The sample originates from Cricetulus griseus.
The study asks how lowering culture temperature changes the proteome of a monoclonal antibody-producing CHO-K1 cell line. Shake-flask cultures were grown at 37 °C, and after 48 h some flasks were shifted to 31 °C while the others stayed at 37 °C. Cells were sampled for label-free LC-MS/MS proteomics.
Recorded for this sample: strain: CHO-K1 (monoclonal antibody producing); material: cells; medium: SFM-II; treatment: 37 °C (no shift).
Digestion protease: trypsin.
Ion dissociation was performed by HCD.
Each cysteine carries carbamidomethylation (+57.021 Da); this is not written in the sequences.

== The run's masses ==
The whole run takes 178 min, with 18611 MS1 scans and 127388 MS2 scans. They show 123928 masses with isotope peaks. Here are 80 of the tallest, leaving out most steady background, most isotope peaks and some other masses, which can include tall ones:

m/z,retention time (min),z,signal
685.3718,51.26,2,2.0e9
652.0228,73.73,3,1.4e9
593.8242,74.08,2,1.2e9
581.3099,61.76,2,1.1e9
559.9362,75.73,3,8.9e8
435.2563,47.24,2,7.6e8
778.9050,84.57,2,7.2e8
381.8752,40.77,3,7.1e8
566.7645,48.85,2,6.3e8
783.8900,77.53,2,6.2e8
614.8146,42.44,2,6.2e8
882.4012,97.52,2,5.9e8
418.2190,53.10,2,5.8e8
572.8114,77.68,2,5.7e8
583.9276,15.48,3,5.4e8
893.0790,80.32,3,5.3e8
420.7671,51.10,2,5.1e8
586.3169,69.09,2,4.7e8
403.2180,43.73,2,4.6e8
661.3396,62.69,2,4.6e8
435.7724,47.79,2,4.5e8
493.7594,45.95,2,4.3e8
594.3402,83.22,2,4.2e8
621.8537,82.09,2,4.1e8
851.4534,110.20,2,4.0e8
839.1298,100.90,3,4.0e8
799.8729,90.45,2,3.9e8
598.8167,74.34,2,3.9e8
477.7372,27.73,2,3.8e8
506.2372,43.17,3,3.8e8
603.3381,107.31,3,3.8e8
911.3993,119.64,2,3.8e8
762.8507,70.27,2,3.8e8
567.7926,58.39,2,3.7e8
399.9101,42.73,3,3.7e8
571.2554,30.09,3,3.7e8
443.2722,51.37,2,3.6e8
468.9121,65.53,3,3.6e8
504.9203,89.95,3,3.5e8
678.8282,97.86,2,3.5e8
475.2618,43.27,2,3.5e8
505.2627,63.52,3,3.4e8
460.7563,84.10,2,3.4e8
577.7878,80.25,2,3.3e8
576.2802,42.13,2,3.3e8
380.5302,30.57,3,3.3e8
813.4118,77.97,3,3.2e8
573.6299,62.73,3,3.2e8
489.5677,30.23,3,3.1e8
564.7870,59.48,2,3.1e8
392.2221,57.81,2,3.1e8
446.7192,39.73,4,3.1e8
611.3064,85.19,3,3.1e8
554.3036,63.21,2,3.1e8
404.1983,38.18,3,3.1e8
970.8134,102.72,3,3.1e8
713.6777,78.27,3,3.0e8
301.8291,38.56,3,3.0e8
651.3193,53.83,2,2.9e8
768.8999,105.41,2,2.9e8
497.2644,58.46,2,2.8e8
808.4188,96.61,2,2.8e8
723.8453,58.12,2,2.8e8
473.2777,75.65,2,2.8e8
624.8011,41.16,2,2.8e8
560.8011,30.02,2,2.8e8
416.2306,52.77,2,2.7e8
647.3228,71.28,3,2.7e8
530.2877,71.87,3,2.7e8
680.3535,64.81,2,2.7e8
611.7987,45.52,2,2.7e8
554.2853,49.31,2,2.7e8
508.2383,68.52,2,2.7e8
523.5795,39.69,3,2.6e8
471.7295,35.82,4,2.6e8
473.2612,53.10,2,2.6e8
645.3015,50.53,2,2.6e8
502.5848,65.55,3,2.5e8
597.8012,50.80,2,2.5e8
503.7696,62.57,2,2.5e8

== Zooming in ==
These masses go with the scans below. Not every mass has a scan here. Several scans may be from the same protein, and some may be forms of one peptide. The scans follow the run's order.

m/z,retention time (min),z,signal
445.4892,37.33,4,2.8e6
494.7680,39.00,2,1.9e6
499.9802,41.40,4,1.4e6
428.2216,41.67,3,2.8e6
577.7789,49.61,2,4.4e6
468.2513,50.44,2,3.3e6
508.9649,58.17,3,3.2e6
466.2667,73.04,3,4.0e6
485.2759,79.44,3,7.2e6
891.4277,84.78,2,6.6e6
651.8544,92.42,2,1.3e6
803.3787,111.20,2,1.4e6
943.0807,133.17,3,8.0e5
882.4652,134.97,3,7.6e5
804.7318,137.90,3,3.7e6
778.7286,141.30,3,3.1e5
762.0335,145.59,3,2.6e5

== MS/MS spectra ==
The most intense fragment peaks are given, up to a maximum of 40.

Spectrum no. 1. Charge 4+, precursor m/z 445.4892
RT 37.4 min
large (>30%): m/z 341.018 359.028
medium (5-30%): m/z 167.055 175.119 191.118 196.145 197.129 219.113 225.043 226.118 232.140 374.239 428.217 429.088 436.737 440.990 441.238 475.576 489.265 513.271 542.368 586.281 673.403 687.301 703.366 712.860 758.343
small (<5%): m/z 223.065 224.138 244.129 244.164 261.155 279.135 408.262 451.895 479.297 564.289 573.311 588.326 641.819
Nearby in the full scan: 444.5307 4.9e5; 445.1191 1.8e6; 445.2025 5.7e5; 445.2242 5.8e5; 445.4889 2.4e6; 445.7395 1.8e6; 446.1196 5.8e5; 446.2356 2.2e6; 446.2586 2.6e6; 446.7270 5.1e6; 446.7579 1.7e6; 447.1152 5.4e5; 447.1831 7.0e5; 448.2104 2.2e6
Possible identities:
1. QLIAAHEQGKDVDLNK: 99%
From: Elongator complex protein 3 (Elp3, G3I6L2)
Marked peaks: 224.138: b2-H2O | 244.129: y2-NH3 | 261.155: y2 | 374.239: y3 | 408.262: b4-H2O | 428.217: y11^3 | 440.990: p-H2O^4 | 441.238: p-NH3^4 | 451.895: y12^3 | 475.576: y13^3 | 479.297: b5-H2O | 489.265: y4 | 513.271: y14^3 | 564.289: y10-H2O^2 | 588.326: y5 | 641.819: y11^2 | 703.366: y6 | 712.860: y13^2

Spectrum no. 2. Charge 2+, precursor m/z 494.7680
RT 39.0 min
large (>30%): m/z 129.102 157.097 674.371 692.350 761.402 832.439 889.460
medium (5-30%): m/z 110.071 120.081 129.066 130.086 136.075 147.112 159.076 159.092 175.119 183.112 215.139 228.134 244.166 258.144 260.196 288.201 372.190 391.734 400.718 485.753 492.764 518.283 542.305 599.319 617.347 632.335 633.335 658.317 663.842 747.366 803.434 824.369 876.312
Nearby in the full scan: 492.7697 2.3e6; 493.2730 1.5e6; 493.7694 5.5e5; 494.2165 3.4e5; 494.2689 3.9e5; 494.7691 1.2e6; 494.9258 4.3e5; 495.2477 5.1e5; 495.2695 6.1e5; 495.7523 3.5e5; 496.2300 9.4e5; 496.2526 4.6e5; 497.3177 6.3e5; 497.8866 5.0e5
Possible identities:
1. VGASGVEEIK: 99%
From: non-specific serine/threonine protein kinase (Stk38, A0A3L7IER1)
Marked peaks: 129.066: int(GA) | 129.102: a2 | 130.086: y1-NH3 | 147.112: y1 | 157.097: b2 | 159.076: int(AS) | 228.134: b3 | 260.196: y2 | 372.190: b5 | 518.283: y4 | 617.347: y5 | 674.371: y6 | 761.402: y7 | 832.439: y8 | 889.460: y9

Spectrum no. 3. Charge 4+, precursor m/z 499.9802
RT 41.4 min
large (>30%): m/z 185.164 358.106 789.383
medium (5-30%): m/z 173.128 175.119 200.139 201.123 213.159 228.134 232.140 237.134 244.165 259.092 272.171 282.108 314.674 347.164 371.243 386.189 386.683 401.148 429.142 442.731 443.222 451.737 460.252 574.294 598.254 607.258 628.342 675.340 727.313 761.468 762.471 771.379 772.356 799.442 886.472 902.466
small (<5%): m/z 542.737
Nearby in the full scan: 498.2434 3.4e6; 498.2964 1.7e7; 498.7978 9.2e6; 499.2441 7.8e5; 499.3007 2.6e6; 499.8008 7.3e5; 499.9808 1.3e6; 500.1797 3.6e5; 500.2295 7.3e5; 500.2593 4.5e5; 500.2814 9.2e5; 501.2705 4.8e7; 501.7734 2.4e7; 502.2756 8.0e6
Possible identities:
1. QKN[Deamidated]GQNLEEDLGHCEPK: 40%
2. QKNGQN[Deamidated]LEEDLGHCEPK: 5%
The peaks do not settle the modification site.
From: GrpE protein homolog (I79_002045, G3GWC4), if the peptide is right
Marked peaks (first sequence): 244.165: y2 | 542.737: y9^2 | 598.254: y10-H2O^2 | 607.258: y10^2 | 727.313: y6

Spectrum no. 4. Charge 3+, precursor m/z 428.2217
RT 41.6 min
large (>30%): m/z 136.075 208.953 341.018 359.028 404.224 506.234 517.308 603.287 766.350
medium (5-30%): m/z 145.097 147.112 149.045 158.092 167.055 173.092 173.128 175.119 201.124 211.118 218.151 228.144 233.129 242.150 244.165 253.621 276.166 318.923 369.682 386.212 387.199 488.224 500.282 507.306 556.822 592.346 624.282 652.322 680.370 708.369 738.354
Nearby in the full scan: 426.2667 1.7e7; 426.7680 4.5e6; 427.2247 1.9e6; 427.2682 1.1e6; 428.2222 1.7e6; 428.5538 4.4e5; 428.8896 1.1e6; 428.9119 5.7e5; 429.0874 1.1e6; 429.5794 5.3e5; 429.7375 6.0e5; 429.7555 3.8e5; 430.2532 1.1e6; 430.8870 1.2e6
Possible identities:
1. ARYDPYLQTR: 99%
From: Elongator complex protein 3 (Elp3, G3I6L2)
Marked peaks: 136.075: Imm-Y | 158.092: y1-NH3 | 175.119: y1 | 211.118: b2-NH3 | 228.144: b2 | 242.150: int(LQ) | 253.621: b4^2 | 276.166: y2 | 386.212: y3-H2O | 387.199: y3-NH3 | 404.224: y3 | 488.224: b4-H2O | 500.282: y4-NH3 | 506.234: b4 | 517.308: y4 | 603.287: b5 | 680.370: y5 | 738.354: a6 | 766.350: b6

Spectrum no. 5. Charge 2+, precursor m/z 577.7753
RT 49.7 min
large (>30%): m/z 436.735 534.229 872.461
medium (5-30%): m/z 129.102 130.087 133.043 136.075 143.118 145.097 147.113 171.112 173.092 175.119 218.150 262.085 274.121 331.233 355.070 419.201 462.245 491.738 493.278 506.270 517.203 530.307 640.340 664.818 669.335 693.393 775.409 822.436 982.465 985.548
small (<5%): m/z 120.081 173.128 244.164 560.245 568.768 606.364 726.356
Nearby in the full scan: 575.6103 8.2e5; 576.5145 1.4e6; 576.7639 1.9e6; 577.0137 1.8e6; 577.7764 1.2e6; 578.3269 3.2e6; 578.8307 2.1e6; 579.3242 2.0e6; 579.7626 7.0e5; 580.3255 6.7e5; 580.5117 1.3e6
Possible identities:
1. ATCESFQLAK: 99%
From: Elongator complex protein 3 (Elp3, G3I6L2)
Marked peaks: 120.081: Imm-F | 129.102: y1-H2O | 130.087: y1-NH3 | 133.043: Imm-C(cam) | 145.097: a2 | 147.113: y1 | 173.092: b2 | 218.150: y2 | 331.233: y3 | 491.738: y8^2 | 568.768: p-H2O^2 | 606.364: y5 | 693.393: y6 | 822.436: y7 | 982.465: y8

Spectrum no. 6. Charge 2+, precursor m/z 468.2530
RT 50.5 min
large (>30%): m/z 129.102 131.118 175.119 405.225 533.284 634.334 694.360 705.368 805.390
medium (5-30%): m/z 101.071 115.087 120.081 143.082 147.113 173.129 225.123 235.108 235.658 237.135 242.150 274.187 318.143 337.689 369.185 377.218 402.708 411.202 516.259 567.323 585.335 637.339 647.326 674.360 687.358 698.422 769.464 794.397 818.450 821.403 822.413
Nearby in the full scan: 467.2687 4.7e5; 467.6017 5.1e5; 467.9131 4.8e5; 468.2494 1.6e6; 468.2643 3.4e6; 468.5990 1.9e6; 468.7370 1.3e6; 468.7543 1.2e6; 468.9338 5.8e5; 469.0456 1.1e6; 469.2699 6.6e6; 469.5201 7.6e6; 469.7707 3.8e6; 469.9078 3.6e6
Possible identities:
1. LQGPYMVK: 99%
From: Elongator complex protein 3 (Elp3, G3I6L2)
Marked peaks: 101.071: Imm-Q | 129.102: y1-H2O | 147.113: y1 | 225.123: b2-NH3 | 242.150: b2 | 318.143: int(GPY) | 377.218: y3 | 637.339: y5 | 694.360: y6 | 805.390: y7-NH3 | 822.413: y7
Probable co-eluting peptide: KQQISLATQMVR/3 at m/z 468.26, with 175.119: y1 | 274.187: y2 | 405.225: y3 | 533.284: y4 | 585.335: b5 | 634.334: y5 | 698.422: b6 | 705.368: y6 | 818.450: y7

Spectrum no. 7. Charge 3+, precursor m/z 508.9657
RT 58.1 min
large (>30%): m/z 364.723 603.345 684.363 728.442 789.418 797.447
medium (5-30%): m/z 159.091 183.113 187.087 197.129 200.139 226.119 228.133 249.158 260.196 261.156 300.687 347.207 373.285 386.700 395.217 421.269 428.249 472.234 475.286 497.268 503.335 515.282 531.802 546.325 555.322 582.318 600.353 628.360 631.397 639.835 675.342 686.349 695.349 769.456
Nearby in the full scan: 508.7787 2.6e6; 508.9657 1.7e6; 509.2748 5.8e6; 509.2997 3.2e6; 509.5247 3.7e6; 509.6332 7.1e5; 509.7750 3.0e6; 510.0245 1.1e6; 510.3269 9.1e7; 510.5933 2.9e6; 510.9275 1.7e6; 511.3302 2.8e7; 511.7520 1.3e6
Possible identities:
1. DRVLAELPQSLRK: 90%
From: Ras-related protein Rab-34 (Rab34, A0A9J7K0Q7)
Marked peaks: 200.139: y3-NH3^2 | 226.119: int(PQ) | 364.723: y6^2 | 421.269: y7^2 | 503.335: y4 | 555.322: b5 | 631.397: y5 | 684.363: b6 | 728.442: y6 | 769.456: a7 | 797.447: b7
Probable co-eluting peptide: GAVWGATLNK/2 at m/z 508.78, with 228.133: b3 | 261.156: y2 | 475.286: y4 | 546.325: y5 | 603.345: y6

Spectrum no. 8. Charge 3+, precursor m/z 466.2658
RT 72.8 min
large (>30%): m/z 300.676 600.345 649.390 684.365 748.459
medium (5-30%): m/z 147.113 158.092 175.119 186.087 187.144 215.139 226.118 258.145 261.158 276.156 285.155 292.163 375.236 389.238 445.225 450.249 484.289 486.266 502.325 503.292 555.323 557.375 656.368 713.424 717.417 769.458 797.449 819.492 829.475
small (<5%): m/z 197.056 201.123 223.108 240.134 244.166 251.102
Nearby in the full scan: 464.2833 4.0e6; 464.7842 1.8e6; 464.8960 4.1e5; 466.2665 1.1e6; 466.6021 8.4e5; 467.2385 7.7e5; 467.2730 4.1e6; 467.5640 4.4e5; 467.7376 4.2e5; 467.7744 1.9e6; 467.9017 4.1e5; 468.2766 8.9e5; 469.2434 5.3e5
Against scan 7, the neutral mass is about 128.10 Da lighter. Recurring here: scan 7's b5, b6 and b7. Moved by the same mass, divided by the ion's charge: scan 7's y4 to 375.236 (y3 here), y5 to 503.292 (y4 here), y6 to 600.345 (y5 here), y6^2 to 300.676 (y5^2 here).
Possible identities:
1. DRVLAELPQSLR: 99%
From: Ras-related protein Rab-34 (Rab34, A0A9J7K0Q7)
Marked peaks: 158.092: y1-NH3 | 175.119: y1 | 201.123: int(SL) | 226.118: int(PQ) | 292.163: y5-NH3^2 | 300.676: y5^2 | 375.236: y3 | 484.289: b4 | 486.266: y4-NH3 | 503.292: y4 | 555.323: b5 | 600.345: y5 | 656.368: a6 | 684.365: b6 | 713.424: y6 | 769.458: a7 | 797.449: b7

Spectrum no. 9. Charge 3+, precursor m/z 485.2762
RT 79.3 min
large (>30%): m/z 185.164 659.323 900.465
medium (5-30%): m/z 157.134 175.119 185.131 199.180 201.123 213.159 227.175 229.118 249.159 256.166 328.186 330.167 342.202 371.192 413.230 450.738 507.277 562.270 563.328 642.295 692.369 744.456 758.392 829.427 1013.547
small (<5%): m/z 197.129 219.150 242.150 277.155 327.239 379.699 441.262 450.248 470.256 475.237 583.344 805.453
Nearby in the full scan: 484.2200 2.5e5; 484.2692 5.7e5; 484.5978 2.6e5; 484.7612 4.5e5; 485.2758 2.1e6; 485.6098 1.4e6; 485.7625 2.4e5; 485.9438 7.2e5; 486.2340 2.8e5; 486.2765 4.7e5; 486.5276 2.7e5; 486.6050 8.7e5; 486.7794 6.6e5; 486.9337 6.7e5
Possible identities:
1. LVDIIAAVPSHYR: 99%
From: Elongator complex protein 3 (Elp3, G3I6L2)
Marked peaks: 175.119: y1 | 185.164: a2 | 197.129: int(VP) | 199.180: int(II-CO) | 201.123: int(DI-CO) | 213.159: b2 | 227.175: int(II) | 229.118: int(DI) | 242.150: int(AAV) | 256.166: int(IAA) | 328.186: b3 | 330.167: y5^2 | 342.202: int(DII) | 379.699: y6^2 | 450.738: y8^2 | 475.237: y3 | 507.277: y9^2 | 562.270: y4 | 642.295: y5-NH3 | 659.323: y5 | 758.392: y6 | 829.427: y7 | 900.465: y8 | 1013.547: y9

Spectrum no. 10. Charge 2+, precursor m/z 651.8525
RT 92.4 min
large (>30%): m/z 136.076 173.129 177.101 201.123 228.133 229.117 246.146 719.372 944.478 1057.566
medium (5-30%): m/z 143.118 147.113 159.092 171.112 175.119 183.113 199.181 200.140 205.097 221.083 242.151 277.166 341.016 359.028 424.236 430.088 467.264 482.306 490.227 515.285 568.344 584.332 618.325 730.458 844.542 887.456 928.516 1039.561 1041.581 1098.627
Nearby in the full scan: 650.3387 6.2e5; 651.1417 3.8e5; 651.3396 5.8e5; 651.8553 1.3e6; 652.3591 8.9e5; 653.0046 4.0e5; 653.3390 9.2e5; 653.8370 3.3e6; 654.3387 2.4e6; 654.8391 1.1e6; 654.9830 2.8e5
Possible identities: none found

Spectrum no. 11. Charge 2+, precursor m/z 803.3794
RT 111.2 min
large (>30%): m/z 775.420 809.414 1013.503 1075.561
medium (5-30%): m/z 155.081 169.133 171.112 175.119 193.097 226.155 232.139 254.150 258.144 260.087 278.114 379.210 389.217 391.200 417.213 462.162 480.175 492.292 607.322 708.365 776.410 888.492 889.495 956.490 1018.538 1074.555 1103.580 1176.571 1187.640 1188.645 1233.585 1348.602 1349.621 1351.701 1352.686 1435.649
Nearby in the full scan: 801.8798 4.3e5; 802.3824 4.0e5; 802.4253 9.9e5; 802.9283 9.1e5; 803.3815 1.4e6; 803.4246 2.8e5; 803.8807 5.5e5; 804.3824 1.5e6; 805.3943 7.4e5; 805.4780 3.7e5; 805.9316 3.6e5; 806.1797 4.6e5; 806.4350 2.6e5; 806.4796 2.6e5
Possible identities:
1. GLSDGYGFTTDLFGR: 99%
From: Heterogeneous nuclear ribonucleoprotein F (Hnrnpf, A0A8C2M9S5)
Marked peaks: 171.112: b2 | 175.119: y1 | 232.139: y2 | 258.144: b3 | 260.087: int(SDG) | 278.114: int(GYG) | 379.210: y3 | 492.292: y4 | 607.322: y5 | 708.365: y6 | 809.414: y7 | 956.490: y8 | 1013.503: y9 | 1176.571: y10 | 1233.585: y11 | 1348.602: y12 | 1435.649: y13

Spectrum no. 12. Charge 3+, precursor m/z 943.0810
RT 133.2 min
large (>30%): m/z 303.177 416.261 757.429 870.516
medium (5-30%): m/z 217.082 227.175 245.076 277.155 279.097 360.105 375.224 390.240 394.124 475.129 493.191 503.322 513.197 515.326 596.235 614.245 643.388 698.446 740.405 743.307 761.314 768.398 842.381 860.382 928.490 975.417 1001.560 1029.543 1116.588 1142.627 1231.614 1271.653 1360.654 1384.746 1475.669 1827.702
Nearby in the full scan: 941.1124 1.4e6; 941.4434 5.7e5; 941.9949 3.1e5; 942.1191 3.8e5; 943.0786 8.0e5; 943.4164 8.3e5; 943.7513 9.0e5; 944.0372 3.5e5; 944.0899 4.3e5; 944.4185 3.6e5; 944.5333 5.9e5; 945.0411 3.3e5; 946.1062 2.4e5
Possible identities:
1. FSYDTFVDYDVDEDDMINQVLQR: 99%
From: E3 ubiquitin-protein ligase RNF114 (H671_6g16002, A0A061HYS2)
Marked peaks: 217.082: int(DT) | 245.076: int(DE) | 279.097: int(YD) | 303.177: y2 | 360.105: int(DED) | 394.124: int(DYD) | 416.261: y3 | 475.129: int(DEDD) | 493.191: int(VDYD) | 513.197: b4 | 515.326: y4 | 596.235: b5-H2O | 614.245: b5 | 643.388: y5 | 740.405: y6-NH3 | 743.307: b6-H2O | 757.429: y6 | 761.314: b6 | 842.381: b7-H2O | 860.382: b7 | 870.516: y7 | 975.417: b8 | 1001.560: y8 | 1116.588: y9 | 1231.614: y10 | 1360.654: y11 | 1475.669: y12
Probable co-eluting peptide: LLYLLELTDDPIIVEK/2 at m/z 944.04, with 227.175: b2 | 375.224: y3 | 390.240: b3 | 503.322: b4 | 698.446: y6 | 1029.543: y9 | 1142.627: y10

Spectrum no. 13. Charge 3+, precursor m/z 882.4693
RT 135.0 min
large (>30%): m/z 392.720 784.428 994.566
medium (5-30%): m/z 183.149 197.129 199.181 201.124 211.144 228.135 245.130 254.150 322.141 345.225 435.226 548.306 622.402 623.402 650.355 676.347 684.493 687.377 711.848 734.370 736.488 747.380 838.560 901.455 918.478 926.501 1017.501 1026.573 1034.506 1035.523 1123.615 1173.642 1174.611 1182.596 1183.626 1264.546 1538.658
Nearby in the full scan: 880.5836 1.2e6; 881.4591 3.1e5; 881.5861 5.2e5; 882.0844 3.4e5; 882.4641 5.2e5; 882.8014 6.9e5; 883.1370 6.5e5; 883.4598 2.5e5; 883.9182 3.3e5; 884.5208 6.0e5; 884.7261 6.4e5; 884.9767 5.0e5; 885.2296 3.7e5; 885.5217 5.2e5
Possible identities:
1. LASVYEAPGFFLNLEPIPGAVDAVR: 90%
From: 5',3'-nucleotidase, cytosolic (A0A8C2N5T6)
Marked peaks: 183.149: int(PI-CO) | 211.144: int(PI) | 228.135: int(LN) | 254.150: b3-H2O | 345.225: y3 | 392.720: y8^2 | 676.347: int(PGFFLN) | 687.377: y7 | 734.370: b7 | 784.428: y8 | 994.566: y10 | 1017.501: b10-H2O | 1035.523: b10 | 1123.615: y11 | 1182.596: b11

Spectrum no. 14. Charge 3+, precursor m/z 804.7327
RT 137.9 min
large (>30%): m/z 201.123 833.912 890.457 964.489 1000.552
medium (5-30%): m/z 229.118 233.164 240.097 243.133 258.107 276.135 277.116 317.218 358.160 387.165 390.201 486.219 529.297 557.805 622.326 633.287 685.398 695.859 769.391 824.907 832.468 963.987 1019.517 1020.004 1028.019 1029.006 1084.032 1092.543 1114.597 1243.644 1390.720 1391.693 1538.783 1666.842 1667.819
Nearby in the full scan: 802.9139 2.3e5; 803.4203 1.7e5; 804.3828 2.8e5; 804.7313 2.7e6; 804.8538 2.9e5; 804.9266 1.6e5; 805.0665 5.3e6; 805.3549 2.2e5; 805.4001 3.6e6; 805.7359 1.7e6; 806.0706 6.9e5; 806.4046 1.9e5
Possible identities:
1. DIEQFIEFFENPAFRPDGLK: 99%
From: Elongator complex protein 3 (Elp3, G3I6L2)
Marked peaks: 201.123: a2 | 229.118: b2 | 240.097: int(EQ-H2O) | 243.133: int(IE) | 258.107: int(EQ) | 276.135: int(QF) | 277.116: int(EF) | 317.218: y3 | 358.160: b3 | 390.201: int(FIE) | 486.219: b4 | 529.297: y5 | 557.805: y10^2 | 622.326: y11^2 | 633.287: b5 | 685.398: y6 | 695.859: y12^2 | 769.391: y13^2 | 824.907: y14-H2O^2 | 832.468: y7 | 833.912: y14^2 | 890.457: y15^2 | 963.987: y16^2 | 964.489: y16^2 M+1 | 1000.552: y9 | 1028.019: y17^2 | 1084.032: y18-NH3^2 | 1092.543: y18^2 | 1114.597: y10 | 1243.644: y11 | 1390.720: y12

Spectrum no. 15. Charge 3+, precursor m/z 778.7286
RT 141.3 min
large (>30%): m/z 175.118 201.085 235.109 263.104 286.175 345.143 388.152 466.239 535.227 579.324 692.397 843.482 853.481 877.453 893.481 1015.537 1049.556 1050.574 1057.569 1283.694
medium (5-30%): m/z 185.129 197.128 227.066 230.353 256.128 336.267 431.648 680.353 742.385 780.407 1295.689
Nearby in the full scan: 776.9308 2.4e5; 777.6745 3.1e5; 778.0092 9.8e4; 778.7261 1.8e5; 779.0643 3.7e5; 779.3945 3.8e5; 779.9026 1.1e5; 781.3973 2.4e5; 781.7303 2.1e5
Possible identities:
1. GSAEIVAEFFSFGVNSILYQR: 90%
From: Mitotic spindle assembly checkpoint protein MAD2A (Mad2l1, G3IEL3)
Marked peaks: 175.118: y1 | 345.143: b4 | 466.239: y3 | 579.324: y4 | 692.397: y5 | 780.407: y13-H2O^2 | 893.481: y7 | 1049.556: y9 | 1283.694: y11

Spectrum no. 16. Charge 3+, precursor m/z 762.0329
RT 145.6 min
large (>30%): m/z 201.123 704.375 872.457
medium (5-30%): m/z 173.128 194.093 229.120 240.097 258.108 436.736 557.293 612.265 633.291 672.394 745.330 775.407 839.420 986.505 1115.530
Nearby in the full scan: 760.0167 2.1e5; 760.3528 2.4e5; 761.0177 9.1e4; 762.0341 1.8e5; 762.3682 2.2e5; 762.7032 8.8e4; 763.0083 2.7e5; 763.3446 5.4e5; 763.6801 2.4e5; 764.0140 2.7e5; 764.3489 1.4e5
Compared with scan 14, the neutral mass is about 128.10 Da lighter. Recurring here: that scan's b2 and b5. Moved by the same mass: scan 14's y6 to 557.293 (y5 here), y7 to 704.375 (y6 here), y9 to 872.457 (y8 here), y10 to 986.505 (y9 here), y11 to 1115.530 (y10 here).
Possible identities:
1. DIEQFIEFFENPAFRPDGL: 90%
From: Elongator complex protein 3 (Elp3, G3I6L2)
Marked peaks: 201.123: a2 | 229.120: b2 | 240.097: int(EQ-H2O) | 258.108: int(EQ) | 436.736: y8^2 | 557.293: y5 | 633.291: b5 | 704.375: y6 | 775.407: y7 | 872.457: y8 | 986.505: y9 | 1115.530: y10

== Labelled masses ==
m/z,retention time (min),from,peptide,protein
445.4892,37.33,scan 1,QLIAAHEQGKDVDLNK,Elp3
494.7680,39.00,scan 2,VGASGVEEIK,Stk38
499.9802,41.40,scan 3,QKN[Deamidated]GQNLEEDLGHCEPK (only a guess),"GrpE protein homolog (G3GWC4), if the peptide is right"
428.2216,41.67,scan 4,ARYDPYLQTR,Elp3
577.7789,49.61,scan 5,ATCESFQLAK,Elp3
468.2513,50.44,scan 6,LQGPYMVK,Elp3
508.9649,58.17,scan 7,DRVLAELPQSLRK,Rab34
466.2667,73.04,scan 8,DRVLAELPQSLR,Rab34
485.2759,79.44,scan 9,LVDIIAAVPSHYR,Elp3
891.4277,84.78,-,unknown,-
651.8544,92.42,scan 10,unknown,-
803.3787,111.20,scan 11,GLSDGYGFTTDLFGR,Hnrnpf
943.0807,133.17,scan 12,FSYDTFVDYDVDEDDMINQVLQR,E3 ubiquitin-protein ligase RNF114 (A0A061HYS2)
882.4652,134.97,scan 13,LASVYEAPGFFLNLEPIPGAVDAVR,"5',3'-nucleotidase, cytosolic (A0A8C2N5T6)"
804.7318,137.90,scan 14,DIEQFIEFFENPAFRPDGLK,Elp3
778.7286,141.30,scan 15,GSAEIVAEFFSFGVNSILYQR,Mad2l1
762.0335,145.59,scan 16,DIEQFIEFFENPAFRPDGL,Elp3

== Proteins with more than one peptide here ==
- Scans 1, 4, 5, 6, 9, 14 and 16: 7 peptides of Elongator complex protein 3 (Elp3, G3I6L2). These scans cover residues 34-49, 66-78, 149-158, 275-284, 306-325 and 546-553 of its 556 residues.
- Scans 7 and 8: 2 peptides of Ras-related protein Rab-34 (Rab34, A0A9J7K0Q7). These scans cover residues 10-22 of its 260 residues.